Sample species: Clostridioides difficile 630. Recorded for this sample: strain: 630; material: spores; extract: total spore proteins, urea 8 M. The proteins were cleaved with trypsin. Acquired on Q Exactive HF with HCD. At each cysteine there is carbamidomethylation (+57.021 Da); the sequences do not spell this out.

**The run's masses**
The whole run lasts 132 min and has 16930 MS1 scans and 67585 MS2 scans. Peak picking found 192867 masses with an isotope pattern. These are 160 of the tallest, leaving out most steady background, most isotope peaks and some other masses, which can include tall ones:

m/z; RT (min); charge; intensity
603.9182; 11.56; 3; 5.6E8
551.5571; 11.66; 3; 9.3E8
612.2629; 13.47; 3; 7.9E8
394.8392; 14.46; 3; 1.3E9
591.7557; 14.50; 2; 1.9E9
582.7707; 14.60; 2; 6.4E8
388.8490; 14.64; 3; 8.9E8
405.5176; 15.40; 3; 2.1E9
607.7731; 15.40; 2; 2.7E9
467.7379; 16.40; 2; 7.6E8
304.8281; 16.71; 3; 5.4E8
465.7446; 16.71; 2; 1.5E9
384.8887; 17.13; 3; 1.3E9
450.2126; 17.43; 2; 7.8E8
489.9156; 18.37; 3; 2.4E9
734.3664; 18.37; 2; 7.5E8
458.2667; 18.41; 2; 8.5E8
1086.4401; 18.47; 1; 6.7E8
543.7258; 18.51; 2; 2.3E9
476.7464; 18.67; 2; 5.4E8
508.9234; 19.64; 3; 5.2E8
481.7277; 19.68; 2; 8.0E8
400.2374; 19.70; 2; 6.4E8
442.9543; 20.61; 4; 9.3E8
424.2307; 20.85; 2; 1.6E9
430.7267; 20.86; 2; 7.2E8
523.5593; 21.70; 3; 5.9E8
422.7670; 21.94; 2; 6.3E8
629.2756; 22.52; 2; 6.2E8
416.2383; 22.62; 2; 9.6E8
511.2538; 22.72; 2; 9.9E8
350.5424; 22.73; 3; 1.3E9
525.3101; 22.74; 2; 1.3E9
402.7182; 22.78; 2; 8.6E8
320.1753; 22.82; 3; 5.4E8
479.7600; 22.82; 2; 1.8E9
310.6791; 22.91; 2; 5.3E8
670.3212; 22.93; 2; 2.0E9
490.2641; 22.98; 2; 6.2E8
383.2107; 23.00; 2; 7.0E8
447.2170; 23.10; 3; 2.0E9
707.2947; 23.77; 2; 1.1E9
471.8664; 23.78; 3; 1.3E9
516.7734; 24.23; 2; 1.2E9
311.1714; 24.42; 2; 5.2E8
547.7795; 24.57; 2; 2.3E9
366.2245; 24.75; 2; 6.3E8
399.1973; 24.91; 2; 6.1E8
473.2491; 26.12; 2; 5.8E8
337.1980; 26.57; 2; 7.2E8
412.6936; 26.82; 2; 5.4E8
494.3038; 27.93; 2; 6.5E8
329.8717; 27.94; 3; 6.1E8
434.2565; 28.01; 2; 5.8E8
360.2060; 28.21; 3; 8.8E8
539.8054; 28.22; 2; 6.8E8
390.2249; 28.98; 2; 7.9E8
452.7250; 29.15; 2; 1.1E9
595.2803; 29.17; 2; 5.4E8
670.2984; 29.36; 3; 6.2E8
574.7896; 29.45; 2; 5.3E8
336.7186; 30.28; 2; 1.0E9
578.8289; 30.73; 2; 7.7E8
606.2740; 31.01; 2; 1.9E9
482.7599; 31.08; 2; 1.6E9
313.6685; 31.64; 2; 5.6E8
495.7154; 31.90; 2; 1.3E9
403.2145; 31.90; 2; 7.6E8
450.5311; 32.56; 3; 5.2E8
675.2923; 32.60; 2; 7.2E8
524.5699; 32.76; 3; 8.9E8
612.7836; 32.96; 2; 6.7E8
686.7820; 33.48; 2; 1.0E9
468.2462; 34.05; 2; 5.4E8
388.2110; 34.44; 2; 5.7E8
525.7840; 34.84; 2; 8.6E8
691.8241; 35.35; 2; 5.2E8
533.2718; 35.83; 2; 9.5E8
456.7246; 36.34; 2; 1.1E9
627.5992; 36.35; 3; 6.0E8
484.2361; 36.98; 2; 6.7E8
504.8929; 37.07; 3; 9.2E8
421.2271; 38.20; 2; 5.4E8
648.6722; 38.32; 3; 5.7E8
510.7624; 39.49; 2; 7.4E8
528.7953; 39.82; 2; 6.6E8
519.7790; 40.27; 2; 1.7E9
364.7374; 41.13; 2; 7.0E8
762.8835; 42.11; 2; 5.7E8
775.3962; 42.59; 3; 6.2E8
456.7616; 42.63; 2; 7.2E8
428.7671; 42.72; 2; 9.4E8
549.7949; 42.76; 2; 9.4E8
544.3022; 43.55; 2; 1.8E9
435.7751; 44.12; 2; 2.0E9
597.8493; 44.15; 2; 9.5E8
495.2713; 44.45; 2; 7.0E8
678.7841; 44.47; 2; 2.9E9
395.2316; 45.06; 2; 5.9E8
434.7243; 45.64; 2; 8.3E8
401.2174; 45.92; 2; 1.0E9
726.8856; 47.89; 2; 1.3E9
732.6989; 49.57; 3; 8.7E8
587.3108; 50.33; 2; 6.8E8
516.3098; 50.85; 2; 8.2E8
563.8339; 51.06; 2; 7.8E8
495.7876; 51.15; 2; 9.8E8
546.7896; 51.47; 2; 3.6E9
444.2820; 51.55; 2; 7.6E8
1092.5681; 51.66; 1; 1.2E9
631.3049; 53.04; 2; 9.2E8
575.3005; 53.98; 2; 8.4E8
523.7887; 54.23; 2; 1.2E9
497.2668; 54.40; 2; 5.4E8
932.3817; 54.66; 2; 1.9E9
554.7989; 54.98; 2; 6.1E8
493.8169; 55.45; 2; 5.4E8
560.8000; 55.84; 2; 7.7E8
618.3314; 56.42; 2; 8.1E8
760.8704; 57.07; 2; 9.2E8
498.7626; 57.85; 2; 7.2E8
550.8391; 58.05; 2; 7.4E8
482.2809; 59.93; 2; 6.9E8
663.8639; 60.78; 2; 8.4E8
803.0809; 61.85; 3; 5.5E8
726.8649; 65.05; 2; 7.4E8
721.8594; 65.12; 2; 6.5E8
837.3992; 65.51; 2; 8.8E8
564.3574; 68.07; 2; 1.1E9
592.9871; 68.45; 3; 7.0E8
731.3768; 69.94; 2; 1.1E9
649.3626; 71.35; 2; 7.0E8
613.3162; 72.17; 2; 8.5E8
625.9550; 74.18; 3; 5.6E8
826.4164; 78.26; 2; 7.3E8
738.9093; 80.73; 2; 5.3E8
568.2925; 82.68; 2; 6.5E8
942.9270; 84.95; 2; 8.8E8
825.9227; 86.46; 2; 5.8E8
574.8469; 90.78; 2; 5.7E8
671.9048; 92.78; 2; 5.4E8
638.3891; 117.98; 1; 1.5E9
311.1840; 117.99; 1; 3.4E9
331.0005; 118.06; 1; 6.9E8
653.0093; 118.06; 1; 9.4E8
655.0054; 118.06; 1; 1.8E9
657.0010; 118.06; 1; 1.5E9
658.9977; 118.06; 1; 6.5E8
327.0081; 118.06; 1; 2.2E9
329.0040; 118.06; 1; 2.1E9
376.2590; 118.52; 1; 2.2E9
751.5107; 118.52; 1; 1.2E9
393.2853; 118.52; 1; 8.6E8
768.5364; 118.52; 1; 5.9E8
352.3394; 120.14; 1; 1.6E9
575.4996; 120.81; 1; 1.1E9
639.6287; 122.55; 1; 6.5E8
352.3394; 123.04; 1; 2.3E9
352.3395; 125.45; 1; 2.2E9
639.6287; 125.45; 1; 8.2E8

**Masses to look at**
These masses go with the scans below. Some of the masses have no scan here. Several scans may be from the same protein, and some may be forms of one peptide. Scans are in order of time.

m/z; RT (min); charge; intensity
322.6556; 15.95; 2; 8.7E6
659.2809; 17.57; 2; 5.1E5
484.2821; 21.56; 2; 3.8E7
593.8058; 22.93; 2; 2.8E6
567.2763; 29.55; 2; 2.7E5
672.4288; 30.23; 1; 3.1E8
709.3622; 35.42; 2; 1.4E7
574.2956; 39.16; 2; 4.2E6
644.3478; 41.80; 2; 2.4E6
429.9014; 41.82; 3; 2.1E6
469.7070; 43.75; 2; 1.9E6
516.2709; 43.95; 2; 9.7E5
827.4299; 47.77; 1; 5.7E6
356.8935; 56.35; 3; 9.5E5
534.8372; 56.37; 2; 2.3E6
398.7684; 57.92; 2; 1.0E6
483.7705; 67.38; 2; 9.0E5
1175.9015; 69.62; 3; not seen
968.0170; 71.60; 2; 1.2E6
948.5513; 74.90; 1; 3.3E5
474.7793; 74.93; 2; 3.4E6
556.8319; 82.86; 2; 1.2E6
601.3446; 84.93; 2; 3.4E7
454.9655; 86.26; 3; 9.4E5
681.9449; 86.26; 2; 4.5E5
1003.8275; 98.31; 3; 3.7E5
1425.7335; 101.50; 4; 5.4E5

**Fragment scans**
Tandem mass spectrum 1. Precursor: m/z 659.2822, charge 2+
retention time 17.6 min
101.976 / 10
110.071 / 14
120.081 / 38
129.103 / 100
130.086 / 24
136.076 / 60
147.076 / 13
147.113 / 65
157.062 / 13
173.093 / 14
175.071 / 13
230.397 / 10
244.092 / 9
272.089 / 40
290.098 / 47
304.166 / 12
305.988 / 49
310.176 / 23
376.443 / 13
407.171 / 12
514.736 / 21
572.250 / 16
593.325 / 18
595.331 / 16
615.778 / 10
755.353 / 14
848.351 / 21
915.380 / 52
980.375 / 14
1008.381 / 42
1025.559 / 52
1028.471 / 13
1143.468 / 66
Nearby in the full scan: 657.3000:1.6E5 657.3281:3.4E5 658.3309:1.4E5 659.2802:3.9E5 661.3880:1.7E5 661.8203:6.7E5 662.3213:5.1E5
Putative peptide: SSDICRECYK
Conf.: confident, 99%
Protein: Sigma-54 interacting protein (CD630_32330, Q17ZX8)
Peak identities: {"147.113": "y1", "310.176": "y2", "755.353": "y5", "915.380": "y6", "1028.471": "y7", "514.736": "y7^2", "572.250": "y8^2", "175.071": "b2", "290.098": "b3", "848.351": "b7", "1008.381": "b8", "129.103": "y1-18", "130.086": "y1-17", "157.062": "b2-18", "272.089": "b3-18", "147.076": "a2", "136.076": "imm. Y"}

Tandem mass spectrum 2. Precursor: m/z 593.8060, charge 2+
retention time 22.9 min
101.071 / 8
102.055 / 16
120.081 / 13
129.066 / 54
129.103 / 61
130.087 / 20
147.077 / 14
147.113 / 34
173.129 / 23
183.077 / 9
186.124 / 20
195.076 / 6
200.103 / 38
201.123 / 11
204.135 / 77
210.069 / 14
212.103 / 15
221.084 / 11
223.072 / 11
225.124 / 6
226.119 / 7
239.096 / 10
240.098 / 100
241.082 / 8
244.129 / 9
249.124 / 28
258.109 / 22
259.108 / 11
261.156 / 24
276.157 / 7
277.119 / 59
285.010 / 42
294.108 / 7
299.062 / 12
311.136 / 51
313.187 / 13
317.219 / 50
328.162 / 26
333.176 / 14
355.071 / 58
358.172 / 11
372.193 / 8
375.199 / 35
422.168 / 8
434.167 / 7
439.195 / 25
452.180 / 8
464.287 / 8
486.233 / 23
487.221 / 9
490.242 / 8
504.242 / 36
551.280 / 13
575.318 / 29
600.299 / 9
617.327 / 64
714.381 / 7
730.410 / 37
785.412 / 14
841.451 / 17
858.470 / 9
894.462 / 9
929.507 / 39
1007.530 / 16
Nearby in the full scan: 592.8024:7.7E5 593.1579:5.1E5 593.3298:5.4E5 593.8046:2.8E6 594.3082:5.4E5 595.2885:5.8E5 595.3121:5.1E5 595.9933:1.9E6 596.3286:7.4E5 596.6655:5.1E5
Putative peptide: EQAQIIENNK
Conf.: confident, 99%
Protein: Sigma-54 interacting protein (CD630_32330, Q17ZX8)
Peak identities: {"147.113": "y1", "261.156": "y2", "375.199": "y3", "504.242": "y4", "617.327": "y5", "730.410": "y6", "858.470": "y7", "929.507": "y8", "258.109": "b2", "129.103": "y1-18", "130.087": "y1-17", "244.129": "y2-17", "358.172": "y3-17", "486.233": "y4-18", "487.221": "y4-17", "600.299": "y5-17", "841.451": "y7-17", "240.098": "b2-18", "241.082": "b2-17", "311.136": "b3-18", "439.195": "b4-18", "102.055": "a1", "200.103": "int QA", "313.187": "int AQI", "328.162": "int QAQ", "101.071": "imm. Q"}

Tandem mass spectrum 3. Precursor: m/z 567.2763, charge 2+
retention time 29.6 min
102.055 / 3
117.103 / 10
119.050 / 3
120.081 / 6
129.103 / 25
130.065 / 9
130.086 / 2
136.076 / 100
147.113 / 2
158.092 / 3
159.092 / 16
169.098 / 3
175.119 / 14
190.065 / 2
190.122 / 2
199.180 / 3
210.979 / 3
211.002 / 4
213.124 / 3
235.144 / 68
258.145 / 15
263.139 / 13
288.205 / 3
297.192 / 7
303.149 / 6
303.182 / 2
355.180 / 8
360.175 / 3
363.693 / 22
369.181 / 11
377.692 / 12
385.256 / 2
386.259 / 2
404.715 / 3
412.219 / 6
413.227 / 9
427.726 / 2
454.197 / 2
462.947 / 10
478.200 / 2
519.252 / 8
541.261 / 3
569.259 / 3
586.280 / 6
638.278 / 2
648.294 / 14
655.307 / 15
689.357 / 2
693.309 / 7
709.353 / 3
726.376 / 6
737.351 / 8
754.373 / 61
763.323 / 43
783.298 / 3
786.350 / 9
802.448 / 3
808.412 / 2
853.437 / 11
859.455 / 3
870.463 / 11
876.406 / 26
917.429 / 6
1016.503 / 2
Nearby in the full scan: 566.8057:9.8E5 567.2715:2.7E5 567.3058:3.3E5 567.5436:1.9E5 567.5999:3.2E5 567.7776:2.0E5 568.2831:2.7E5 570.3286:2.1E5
Putative peptide: SGLIDESEQR
Conf.: confident, 99%
Protein: Membrane protein (CD630_28580, Q183U2)
Peak identities: {"175.119": "y1", "519.252": "y4", "648.294": "y5", "763.323": "y6", "876.406": "y7", "258.145": "b3", "158.092": "y1-17", "102.055": "imm. E"}

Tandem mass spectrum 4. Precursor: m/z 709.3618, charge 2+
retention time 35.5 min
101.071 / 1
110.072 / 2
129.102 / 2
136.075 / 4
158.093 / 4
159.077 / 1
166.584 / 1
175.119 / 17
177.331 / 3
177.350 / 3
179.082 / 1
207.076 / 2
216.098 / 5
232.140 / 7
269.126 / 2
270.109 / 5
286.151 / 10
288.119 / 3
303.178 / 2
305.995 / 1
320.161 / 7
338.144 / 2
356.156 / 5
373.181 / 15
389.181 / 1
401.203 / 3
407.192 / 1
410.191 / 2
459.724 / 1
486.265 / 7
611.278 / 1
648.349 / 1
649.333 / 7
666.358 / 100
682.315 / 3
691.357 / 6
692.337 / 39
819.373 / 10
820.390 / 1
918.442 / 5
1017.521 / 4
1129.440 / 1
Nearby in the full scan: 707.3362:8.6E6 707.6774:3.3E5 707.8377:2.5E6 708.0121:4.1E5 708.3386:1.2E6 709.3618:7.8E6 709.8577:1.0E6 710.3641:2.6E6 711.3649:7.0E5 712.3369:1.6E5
Putative peptide: ASEIVVHAYTDGR
Conf.: probable, 90%
Protein: Thiamine diphosphokinase (CD630_12150, Q18B79)
Peak identities: {"175.119": "y1", "232.140": "y2", "611.278": "y5", "682.315": "y6", "819.373": "y7", "410.191": "y7^2", "918.442": "y8", "459.724": "y8^2", "159.077": "b2", "288.119": "b3", "401.203": "b4", "158.093": "y1-17", "270.109": "b3-18", "110.072": "imm. H", "136.075": "imm. Y"}

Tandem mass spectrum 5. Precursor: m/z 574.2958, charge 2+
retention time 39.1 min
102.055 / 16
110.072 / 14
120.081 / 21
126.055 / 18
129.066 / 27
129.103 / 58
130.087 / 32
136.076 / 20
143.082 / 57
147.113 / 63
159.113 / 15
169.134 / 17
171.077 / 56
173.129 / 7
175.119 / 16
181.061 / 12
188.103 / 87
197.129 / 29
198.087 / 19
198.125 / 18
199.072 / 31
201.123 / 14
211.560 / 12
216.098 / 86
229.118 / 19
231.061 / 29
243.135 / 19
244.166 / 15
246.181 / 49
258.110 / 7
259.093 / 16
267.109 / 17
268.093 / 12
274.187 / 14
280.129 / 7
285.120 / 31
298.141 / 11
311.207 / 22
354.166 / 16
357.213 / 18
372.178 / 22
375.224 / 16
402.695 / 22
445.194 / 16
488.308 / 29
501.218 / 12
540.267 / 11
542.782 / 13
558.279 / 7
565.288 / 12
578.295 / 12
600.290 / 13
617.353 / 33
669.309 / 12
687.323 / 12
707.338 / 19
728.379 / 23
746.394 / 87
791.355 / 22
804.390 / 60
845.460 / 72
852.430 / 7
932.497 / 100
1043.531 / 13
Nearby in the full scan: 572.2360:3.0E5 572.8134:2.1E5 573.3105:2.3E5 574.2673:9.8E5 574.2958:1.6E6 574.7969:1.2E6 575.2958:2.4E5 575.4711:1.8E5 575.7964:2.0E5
Putative peptide: NTSVEELEVK
Conf.: confident, 99%
Protein: Sigma-54 interacting protein (CD630_32330, Q17ZX8)
Peak identities: {"147.113": "y1", "246.181": "y2", "375.224": "y3", "488.308": "y4", "617.353": "y5", "746.394": "y6", "845.460": "y7", "932.497": "y8", "216.098": "b2", "129.103": "y1-18", "130.087": "y1-17", "357.213": "y3-18", "728.379": "y6-18", "198.087": "b2-18", "199.072": "b2-17", "285.120": "b3-18", "188.103": "a2", "565.288": "prec-18^2", "201.123": "int VE-28", "229.118": "int VE", "243.135": "int EL", "259.093": "int EE", "354.166": "int EEL-18", "372.178": "int EEL", "445.194": "int SVEE", "501.218": "int EELE", "102.055": "imm. E"}

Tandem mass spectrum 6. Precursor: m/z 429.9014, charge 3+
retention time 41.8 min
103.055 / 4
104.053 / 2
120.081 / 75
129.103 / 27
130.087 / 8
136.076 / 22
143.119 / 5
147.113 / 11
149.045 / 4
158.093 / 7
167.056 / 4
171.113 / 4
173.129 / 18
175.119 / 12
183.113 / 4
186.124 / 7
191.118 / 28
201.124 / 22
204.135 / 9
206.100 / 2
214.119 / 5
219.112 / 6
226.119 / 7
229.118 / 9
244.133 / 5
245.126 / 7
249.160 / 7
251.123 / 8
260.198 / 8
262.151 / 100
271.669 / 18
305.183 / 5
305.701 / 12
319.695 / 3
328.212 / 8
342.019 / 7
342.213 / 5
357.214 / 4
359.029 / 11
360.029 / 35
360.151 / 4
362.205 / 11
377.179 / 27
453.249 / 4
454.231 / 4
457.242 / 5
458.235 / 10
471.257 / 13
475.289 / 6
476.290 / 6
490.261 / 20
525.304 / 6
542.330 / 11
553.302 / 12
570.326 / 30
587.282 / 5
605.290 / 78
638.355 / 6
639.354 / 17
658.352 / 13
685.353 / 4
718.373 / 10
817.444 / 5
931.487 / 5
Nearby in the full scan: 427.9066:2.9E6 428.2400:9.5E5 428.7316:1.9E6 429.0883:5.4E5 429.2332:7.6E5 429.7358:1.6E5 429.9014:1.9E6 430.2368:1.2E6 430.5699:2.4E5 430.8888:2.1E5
Putative peptide: LDKNVIDIDSR
Conf.: confident, 99%
Protein: Sigma-54 interacting protein (CD630_32330, Q17ZX8)
Peak identities: {"175.119": "y1", "262.151": "y2", "377.179": "y3", "490.261": "y4", "605.290": "y5", "718.373": "y6", "817.444": "y7", "931.487": "y8", "229.118": "b2", "357.214": "b3", "471.257": "b4", "570.326": "b5", "158.093": "y1-17", "245.126": "y2-17", "360.151": "y3-17", "587.282": "y5-18", "457.242": "y8-18^2", "453.249": "b4-18", "454.231": "b4-17", "553.302": "b5-17", "201.124": "a2", "542.330": "a5", "186.124": "int NV-28", "214.119": "int NV", "342.213": "int KNV"}

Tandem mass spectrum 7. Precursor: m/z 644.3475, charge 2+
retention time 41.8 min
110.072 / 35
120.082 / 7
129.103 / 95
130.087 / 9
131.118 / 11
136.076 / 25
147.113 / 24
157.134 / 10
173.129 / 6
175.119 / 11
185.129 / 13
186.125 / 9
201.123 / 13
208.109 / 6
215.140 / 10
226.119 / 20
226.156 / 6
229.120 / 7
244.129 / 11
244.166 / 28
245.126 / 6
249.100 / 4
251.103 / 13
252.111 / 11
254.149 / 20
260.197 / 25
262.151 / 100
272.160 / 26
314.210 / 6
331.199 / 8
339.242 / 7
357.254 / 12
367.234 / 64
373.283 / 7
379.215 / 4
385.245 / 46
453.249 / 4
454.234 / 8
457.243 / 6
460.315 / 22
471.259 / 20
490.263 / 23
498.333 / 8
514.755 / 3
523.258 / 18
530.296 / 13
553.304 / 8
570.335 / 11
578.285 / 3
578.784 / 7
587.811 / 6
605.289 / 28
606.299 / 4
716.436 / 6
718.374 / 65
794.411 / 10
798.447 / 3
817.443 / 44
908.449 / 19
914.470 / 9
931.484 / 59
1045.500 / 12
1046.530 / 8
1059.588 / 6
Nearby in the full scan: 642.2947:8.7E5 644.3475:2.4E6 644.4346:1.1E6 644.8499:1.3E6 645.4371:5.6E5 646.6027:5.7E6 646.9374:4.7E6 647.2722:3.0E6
Same neutral mass as scan 6, at another charge and at about the same time. The peaks in common include that scan's b5, y1, y2, y4, y5, y6, y7 and y8.
Putative peptide: LDKNVIDIDSR
Conf.: confident, 99%
Protein: Sigma-54 interacting protein (CD630_32330, Q17ZX8)
Peak identities: {"175.119": "y1", "262.151": "y2", "490.263": "y4", "605.289": "y5", "718.374": "y6", "817.443": "y7", "931.484": "y8", "1059.588": "y9", "530.296": "y9^2", "587.811": "y10^2", "229.120": "b2", "471.259": "b4", "570.335": "b5", "798.447": "b7", "245.126": "y2-17", "914.470": "y8-17", "457.243": "y8-18^2", "453.249": "b4-18", "454.234": "b4-17", "553.304": "b5-17", "201.123": "a2"}

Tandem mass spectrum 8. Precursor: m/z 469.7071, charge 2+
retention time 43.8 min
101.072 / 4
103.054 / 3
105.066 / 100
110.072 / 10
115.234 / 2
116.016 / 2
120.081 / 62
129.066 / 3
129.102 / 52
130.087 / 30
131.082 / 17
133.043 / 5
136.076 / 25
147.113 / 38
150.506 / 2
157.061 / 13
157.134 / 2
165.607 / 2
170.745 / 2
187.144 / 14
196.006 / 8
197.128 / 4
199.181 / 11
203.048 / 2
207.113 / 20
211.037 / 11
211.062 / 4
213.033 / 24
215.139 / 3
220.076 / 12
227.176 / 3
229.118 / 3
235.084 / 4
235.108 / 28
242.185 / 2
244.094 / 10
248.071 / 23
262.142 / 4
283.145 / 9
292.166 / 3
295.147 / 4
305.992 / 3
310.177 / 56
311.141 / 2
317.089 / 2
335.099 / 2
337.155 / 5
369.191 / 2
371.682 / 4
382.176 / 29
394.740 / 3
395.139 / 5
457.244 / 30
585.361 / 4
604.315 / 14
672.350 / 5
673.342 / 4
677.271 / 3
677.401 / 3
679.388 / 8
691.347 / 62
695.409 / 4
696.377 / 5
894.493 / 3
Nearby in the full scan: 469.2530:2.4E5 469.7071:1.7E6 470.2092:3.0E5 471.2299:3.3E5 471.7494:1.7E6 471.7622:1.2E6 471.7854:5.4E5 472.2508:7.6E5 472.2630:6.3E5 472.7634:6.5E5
Putative peptide: SCSFFYK
Conf.: confident, 99%
Protein: Sigma-54 interacting protein (CD630_32330, Q17ZX8)
Peak identities: {"147.113": "y1", "310.177": "y2", "457.244": "y3", "604.315": "y4", "691.347": "y5", "248.071": "b2", "335.099": "b3", "129.102": "y1-18", "130.087": "y1-17", "292.166": "y2-18", "673.342": "y5-18", "317.089": "b3-18", "220.076": "a2", "207.113": "int SF-28", "235.108": "int SF", "283.145": "int FY-28", "295.147": "int FF", "311.141": "int FY", "382.176": "int SFF", "395.139": "int CSF", "120.081": "imm. F", "133.043": "imm. C(cam)", "136.076": "imm. Y"}

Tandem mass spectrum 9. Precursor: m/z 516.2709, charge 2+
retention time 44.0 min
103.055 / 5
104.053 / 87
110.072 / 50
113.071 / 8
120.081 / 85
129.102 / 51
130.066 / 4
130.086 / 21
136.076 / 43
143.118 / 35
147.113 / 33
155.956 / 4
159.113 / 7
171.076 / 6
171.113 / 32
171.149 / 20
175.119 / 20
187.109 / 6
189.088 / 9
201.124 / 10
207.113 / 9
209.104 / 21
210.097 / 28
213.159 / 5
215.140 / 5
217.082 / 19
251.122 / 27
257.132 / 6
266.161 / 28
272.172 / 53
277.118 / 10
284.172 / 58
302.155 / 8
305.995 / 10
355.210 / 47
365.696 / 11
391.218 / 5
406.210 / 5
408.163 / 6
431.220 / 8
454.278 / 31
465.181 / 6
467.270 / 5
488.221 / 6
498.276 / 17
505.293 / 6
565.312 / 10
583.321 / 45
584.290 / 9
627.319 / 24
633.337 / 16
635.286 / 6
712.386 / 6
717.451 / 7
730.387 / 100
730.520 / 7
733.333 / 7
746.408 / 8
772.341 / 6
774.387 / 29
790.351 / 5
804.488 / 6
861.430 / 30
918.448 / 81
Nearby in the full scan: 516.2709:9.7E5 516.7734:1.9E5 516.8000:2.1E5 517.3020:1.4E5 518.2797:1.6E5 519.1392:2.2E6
Putative peptide: LGMFEVAHK
Conf.: confident, 99%
Protein: Sigma-54 interacting protein (CD630_32330, Q17ZX8)
Peak identities: {"147.113": "y1", "284.172": "y2", "355.210": "y3", "454.278": "y4", "583.321": "y5", "730.387": "y6", "365.696": "y6^2", "861.430": "y7", "431.220": "y7^2", "918.448": "y8", "171.113": "b2", "302.155": "b3", "129.102": "y1-18", "130.086": "y1-17", "266.161": "y2-18", "565.312": "y5-18", "712.386": "y6-18", "143.118": "a2", "209.104": "int AH", "277.118": "int FE", "465.181": "int GMFE", "104.053": "imm. M", "110.072": "imm. H", "120.081": "imm. F"}

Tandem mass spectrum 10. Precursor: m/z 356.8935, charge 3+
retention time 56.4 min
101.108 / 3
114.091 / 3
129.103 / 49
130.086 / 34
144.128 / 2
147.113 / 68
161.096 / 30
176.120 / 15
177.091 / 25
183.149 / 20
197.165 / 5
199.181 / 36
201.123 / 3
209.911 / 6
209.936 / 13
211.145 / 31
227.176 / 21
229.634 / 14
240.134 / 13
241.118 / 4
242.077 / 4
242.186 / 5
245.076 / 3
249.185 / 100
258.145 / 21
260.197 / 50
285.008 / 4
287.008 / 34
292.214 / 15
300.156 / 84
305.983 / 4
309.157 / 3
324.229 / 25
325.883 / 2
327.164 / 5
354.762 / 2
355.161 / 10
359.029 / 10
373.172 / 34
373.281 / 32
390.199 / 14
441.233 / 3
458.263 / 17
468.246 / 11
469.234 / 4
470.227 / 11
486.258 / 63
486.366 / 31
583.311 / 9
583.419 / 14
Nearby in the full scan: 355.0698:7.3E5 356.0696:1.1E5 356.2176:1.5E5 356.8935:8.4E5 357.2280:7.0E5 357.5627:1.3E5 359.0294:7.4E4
Putative peptide: KEDIPLIIK
Conf.: confident, 99%
Protein: Sigma-54 interacting protein (CD630_32330, Q17ZX8)
Peak identities: {"147.113": "y1", "260.197": "y2", "373.281": "y3", "486.366": "y4", "583.419": "y5", "292.214": "y5^2", "258.145": "b2", "373.172": "b3", "486.258": "b4", "583.311": "b5", "129.103": "y1-18", "130.086": "y1-17", "242.186": "y2-18", "240.134": "b2-18", "241.118": "b2-17", "355.161": "b3-18", "468.246": "b4-18", "469.234": "b4-17", "101.108": "a1", "458.263": "a4", "183.149": "int IP-28", "199.181": "int LI-28", "211.145": "int IP", "227.176": "int LI", "245.076": "int ED", "324.229": "int IPL"}

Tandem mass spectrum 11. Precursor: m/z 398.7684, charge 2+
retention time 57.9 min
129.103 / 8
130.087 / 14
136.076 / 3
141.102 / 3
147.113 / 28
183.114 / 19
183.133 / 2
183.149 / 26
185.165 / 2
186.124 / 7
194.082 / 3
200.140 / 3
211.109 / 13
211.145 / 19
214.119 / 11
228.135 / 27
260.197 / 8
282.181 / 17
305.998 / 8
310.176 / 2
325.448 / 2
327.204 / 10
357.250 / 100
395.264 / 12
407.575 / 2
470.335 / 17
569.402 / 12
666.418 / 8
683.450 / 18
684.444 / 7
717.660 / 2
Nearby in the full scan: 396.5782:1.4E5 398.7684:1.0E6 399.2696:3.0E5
Putative peptide: LNVIPIK
Conf.: confident, 98%
Protein: Sigma-54 interacting protein (CD630_32330, Q17ZX8)
Peak identities: {"147.113": "y1", "260.197": "y2", "357.250": "y3", "470.335": "y4", "569.402": "y5", "683.450": "y6", "228.135": "b2", "327.204": "b3", "129.103": "y1-18", "130.087": "y1-17", "666.418": "y6-17", "211.109": "b2-17", "310.176": "b3-17", "200.140": "a2", "183.149": "int IP-28", "186.124": "int NV-28", "211.145": "int IP", "214.119": "int NV"}

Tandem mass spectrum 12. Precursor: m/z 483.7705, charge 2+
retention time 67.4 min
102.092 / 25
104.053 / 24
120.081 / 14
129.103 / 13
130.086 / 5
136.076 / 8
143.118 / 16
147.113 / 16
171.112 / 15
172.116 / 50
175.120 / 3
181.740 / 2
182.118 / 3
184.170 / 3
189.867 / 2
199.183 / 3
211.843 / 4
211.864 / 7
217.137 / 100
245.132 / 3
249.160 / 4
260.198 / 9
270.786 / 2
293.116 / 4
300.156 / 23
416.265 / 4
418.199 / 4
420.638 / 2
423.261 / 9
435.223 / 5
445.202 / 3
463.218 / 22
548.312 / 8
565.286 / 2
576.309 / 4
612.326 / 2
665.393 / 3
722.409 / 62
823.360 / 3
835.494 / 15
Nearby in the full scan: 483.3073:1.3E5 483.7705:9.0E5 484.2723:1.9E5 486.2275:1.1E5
Putative peptide: MIGLEYIK
Conf.: probable, 95%
Protein: Sigma-54 interacting protein (CD630_32330, Q17ZX8)
Peak identities: {"147.113": "y1", "260.198": "y2", "423.261": "y3", "665.393": "y5", "722.409": "y6", "835.494": "y7", "245.132": "b2", "129.103": "y1-18", "130.086": "y1-17", "217.137": "a2", "143.118": "int IG-28", "171.112": "int IG", "293.116": "int EY", "300.156": "int GLE", "463.218": "int GLEY", "104.053": "imm. M", "136.076": "imm. Y"}

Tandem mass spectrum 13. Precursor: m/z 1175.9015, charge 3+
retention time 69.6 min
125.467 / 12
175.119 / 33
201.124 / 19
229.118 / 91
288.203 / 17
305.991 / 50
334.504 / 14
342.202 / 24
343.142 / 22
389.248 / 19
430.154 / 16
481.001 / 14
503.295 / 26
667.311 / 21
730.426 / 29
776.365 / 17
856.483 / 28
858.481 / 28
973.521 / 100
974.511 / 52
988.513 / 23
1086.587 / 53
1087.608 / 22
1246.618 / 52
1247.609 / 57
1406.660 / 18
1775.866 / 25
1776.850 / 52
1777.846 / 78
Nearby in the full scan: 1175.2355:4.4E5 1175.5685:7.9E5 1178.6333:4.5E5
Putative peptide: not identified

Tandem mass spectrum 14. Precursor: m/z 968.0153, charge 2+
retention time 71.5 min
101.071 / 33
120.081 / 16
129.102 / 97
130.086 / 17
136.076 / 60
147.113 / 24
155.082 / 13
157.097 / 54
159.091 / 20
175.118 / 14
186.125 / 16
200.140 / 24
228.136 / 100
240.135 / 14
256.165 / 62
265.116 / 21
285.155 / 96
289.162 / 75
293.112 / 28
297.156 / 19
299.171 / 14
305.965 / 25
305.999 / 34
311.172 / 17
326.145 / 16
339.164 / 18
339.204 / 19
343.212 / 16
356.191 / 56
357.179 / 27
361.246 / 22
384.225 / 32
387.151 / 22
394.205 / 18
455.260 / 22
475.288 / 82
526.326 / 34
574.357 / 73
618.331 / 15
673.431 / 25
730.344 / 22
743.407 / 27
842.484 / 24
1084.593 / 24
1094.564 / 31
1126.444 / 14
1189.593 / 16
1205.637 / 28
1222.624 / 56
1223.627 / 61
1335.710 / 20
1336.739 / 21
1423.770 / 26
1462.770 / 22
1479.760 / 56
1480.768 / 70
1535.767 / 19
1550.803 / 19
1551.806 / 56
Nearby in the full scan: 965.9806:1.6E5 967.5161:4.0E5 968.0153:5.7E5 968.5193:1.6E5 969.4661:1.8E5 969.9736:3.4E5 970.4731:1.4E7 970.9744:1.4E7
Putative peptide: VGVQAGSIQEEYVVNTLK isolated at M+1
Conf.: confident, 99%
Protein: ABC-type transport system, aminoacid-family extracellular solute-binding protein (CD630_07500, Q189U7)
Peak identities: {"147.113": "y1", "361.246": "y3", "475.288": "y4", "574.357": "y5", "673.431": "y6", "1094.564": "y9", "1222.624": "y10", "1335.710": "y11", "1479.760": "y13", "1550.803": "y14", "157.097": "b2", "256.165": "b3", "384.225": "b4", "455.260": "b5", "130.086": "y1-17", "129.102": "a2", "285.155": "int GVQ", "299.171": "int VQA", "356.191": "int GVQA", "387.151": "int QEE", "101.071": "imm. Q", "136.076": "imm. Y", "1223.627": "y10 M+1", "1480.768": "y13 M+1", "1551.806": "y14 M+1"}

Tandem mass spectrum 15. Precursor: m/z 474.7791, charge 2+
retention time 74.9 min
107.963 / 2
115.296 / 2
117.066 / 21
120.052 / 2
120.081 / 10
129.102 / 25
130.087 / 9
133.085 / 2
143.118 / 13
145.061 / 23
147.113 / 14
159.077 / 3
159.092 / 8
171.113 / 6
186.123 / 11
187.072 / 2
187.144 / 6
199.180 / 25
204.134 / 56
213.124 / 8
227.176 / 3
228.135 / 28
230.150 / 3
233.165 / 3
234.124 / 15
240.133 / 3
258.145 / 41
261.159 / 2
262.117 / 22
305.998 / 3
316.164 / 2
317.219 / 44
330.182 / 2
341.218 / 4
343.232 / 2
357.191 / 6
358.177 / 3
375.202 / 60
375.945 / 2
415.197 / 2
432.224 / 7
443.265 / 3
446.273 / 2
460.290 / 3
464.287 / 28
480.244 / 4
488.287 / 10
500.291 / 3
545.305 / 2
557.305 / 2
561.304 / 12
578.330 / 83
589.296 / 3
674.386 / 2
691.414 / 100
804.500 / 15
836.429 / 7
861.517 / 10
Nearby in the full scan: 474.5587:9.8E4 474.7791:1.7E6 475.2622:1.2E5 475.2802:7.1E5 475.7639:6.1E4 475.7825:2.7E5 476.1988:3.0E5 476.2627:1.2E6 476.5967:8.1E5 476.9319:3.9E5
Putative peptide: SGLINFLGK
Conf.: confident, 99%
Protein: Sigma-54 interacting protein (CD630_32330, Q17ZX8)
Peak identities: {"147.113": "y1", "204.134": "y2", "317.219": "y3", "464.287": "y4", "578.330": "y5", "691.414": "y6", "804.500": "y7", "861.517": "y8", "145.061": "b2", "258.145": "b3", "129.102": "y1-18", "130.087": "y1-17", "186.123": "y2-18", "446.273": "y4-18", "561.304": "y5-17", "674.386": "y6-17", "240.133": "b3-18", "117.066": "a2", "230.150": "a3", "143.118": "int GL-28", "171.113": "int GL", "199.180": "int LI-28", "227.176": "int LI", "228.135": "int IN", "233.165": "int FL-28", "234.124": "int NF-28", "261.159": "int FL", "262.117": "int NF", "341.218": "int LIN", "375.202": "int INF", "432.224": "int NFLG", "488.287": "int LINF", "120.081": "imm. F"}

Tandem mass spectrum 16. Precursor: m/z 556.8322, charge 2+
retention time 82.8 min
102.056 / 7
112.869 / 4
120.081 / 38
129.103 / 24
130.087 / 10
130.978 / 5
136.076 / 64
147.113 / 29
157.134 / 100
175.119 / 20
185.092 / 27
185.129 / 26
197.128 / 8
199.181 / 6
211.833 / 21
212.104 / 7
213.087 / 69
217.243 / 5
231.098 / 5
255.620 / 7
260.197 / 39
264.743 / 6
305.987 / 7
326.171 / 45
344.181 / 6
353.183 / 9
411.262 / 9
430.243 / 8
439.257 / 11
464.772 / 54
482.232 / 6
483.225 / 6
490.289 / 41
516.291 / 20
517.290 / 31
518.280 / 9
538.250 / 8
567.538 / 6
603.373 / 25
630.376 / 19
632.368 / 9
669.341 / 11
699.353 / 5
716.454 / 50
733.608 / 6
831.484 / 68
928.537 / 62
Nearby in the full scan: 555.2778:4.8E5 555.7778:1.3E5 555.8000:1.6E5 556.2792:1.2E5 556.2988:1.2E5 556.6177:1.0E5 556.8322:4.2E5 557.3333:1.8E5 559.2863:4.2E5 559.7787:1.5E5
Putative peptide: AIPDLITELK
Conf.: confident, 99%
Protein: ABC-type transport system, aminoacid-family extracellular solute-binding protein (CD630_07500, Q189U7)
Peak identities: {"147.113": "y1", "260.197": "y2", "490.289": "y4", "603.373": "y5", "716.454": "y6", "831.484": "y7", "928.537": "y8", "464.772": "y8^2", "185.129": "b2", "129.103": "y1-18", "130.087": "y1-17", "157.134": "a2", "185.092": "int PD-28", "213.087": "int PD", "231.098": "int TE", "326.171": "int IPD", "344.181": "int ITE", "439.257": "int IPDL", "102.056": "imm. E"}

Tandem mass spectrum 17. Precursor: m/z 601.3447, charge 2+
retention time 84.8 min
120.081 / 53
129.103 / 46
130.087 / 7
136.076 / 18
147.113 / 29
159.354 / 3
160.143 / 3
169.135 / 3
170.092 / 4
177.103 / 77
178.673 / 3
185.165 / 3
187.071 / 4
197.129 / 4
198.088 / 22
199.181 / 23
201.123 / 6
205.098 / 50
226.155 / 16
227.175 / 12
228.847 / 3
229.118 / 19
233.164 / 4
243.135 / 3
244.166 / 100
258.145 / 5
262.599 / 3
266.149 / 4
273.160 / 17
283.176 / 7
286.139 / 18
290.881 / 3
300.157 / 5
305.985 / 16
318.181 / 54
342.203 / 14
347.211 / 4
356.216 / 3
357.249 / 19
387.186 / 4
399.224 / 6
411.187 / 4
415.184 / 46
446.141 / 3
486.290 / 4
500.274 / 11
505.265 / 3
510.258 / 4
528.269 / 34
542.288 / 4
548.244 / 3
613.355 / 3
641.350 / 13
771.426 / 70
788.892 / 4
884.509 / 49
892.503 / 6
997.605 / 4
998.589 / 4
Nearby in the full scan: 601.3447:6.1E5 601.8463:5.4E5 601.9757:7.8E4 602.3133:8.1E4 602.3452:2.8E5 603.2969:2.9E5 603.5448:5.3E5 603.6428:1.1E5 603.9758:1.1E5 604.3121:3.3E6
Putative peptide: GFILGEVEIPK
Conf.: confident, 99%
Protein: Thiamine diphosphokinase (CD630_12150, Q18B79)
Peak identities: {"147.113": "y1", "244.166": "y2", "357.249": "y3", "486.290": "y4", "771.426": "y7", "884.509": "y8", "205.098": "b2", "318.181": "b3", "129.103": "y1-18", "130.087": "y1-17", "226.155": "y2-18", "177.103": "a2", "187.071": "int GE", "199.181": "int IL-28", "201.123": "int EV-28", "227.175": "int IL", "229.118": "int EV", "243.135": "int EI", "286.139": "int GEV", "300.157": "int LGE", "342.203": "int VEI", "399.224": "int LGEV", "415.184": "int GEVE", "120.081": "imm. F"}

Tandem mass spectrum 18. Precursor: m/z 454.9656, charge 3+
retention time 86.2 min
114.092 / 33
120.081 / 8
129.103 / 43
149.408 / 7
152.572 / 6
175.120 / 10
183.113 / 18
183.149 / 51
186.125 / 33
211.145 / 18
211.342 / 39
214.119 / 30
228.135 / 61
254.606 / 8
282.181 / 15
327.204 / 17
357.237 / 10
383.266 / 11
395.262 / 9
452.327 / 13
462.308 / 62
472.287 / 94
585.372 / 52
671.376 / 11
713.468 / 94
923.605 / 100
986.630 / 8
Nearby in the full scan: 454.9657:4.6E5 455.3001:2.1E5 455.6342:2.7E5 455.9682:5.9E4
Compared with scan 11, the neutral mass is about 566.35 Da heavier. The peaks in common include that scan's b2 and b3. Shifted by that mass: scan 11's y1 to 713.468 (y6 here), y3 to 923.605 (y8 here).
Putative peptide: LNVIPIKLPSLR
Conf.: confident, 99%
Protein: Sigma-54 interacting protein (CD630_32330, Q17ZX8)
Peak identities: {"175.120": "y1", "472.287": "y4", "585.372": "y5", "713.468": "y6", "357.237": "y6^2", "923.605": "y8", "462.308": "y8^2", "228.135": "b2", "327.204": "b3", "183.149": "int IP-28", "186.125": "int NV-28", "211.145": "int IP", "214.119": "int NV", "452.327": "int IPIK"}

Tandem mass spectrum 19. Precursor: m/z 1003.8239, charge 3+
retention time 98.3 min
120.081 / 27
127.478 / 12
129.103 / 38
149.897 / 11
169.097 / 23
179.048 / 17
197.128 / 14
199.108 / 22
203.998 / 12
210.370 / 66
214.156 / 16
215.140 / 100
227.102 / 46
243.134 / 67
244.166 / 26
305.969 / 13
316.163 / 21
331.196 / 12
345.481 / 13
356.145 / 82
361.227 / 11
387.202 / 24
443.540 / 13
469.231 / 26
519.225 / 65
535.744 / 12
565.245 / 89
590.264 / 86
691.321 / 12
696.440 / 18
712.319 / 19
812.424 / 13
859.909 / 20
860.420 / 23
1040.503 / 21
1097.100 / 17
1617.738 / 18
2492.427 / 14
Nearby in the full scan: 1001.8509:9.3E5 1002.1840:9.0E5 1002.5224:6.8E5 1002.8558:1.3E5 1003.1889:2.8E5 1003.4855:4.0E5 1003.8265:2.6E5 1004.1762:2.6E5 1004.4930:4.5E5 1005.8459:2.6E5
Putative peptide: no reliable match

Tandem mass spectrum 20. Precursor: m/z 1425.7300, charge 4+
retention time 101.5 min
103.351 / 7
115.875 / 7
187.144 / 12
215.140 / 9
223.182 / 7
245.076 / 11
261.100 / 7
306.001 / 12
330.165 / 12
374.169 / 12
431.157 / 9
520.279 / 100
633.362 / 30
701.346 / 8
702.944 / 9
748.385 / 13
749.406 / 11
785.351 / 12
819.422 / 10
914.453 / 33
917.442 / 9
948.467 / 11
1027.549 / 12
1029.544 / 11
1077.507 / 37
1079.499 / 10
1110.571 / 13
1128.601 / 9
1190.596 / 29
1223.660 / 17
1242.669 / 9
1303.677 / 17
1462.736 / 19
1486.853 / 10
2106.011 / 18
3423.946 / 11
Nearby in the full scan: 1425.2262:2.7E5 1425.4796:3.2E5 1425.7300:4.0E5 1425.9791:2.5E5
Putative peptide: no confident match

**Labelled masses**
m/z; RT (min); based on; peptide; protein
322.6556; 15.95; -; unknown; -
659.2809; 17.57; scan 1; SSDICRECYK; Sigma-54 interacting protein (Q17ZX8)
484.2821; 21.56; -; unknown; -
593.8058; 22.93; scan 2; EQAQIIENNK; Sigma-54 interacting protein (Q17ZX8)
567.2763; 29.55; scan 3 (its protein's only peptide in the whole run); SGLIDESEQR; Membrane protein (Q183U2) (rests on one peptide)
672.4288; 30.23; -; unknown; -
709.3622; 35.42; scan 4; ASEIVVHAYTDGR; Thiamine diphosphokinase (Q18B79)
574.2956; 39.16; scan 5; NTSVEELEVK; Sigma-54 interacting protein (Q17ZX8)
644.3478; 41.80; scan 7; LDKNVIDIDSR; Sigma-54 interacting protein (Q17ZX8)
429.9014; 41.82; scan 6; LDKNVIDIDSR; Sigma-54 interacting protein (Q17ZX8)
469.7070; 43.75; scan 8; SCSFFYK; Sigma-54 interacting protein (Q17ZX8)
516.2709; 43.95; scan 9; LGMFEVAHK; Sigma-54 interacting protein (Q17ZX8)
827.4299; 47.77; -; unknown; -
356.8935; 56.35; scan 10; KEDIPLIIK; Sigma-54 interacting protein (Q17ZX8)
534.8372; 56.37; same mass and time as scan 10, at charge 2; KEDIPLIIK; Sigma-54 interacting protein (Q17ZX8)
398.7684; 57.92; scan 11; LNVIPIK; Sigma-54 interacting protein (Q17ZX8)
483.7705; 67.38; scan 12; MIGLEYIK; Sigma-54 interacting protein (Q17ZX8)
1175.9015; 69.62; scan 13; unknown; -
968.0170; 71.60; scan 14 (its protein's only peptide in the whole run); VGVQAGSIQEEYVVNTLK isolated at M+1; ABC-type transport system, aminoacid-family extracellular solute-binding protein (Q189U7) (rests on one peptide)
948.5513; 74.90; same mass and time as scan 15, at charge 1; SGLINFLGK; Sigma-54 interacting protein (Q17ZX8)
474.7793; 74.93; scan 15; SGLINFLGK; Sigma-54 interacting protein (Q17ZX8)
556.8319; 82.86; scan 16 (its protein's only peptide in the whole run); AIPDLITELK; ABC-type transport system, aminoacid-family extracellular solute-binding protein (Q189U7) (rests on one peptide)
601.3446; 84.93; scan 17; GFILGEVEIPK; Thiamine diphosphokinase (Q18B79)
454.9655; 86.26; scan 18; LNVIPIKLPSLR; Sigma-54 interacting protein (Q17ZX8)
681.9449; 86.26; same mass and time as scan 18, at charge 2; LNVIPIKLPSLR; Sigma-54 interacting protein (Q17ZX8)
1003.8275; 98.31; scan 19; unknown; -
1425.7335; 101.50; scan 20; unknown; -

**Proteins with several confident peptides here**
- Scans 1, 2, 5, 6, 7, 8, 9, 10, 11, 12, 15 and 18: 11 peptides of Sigma-54 interacting protein (CD630_32330, Q17ZX8). These scans cover residues 4-11, 76-85, 117-135, 222-228, 366-374, 442-453, 456-464, 474-484 and 528-537 of its 591 residues.
- Scans 4 and 17: 2 peptides of Thiamine diphosphokinase (CD630_12150, Q18B79). These scans cover residues 149-159 and 231-243 of its 373 residues.
- Scans 14 and 16: 2 peptides of ABC-type transport system, aminoacid-family extracellular solute-binding protein (CD630_07500, Q189U7). These scans cover residues 153-170 and 179-188 of its 271 residues.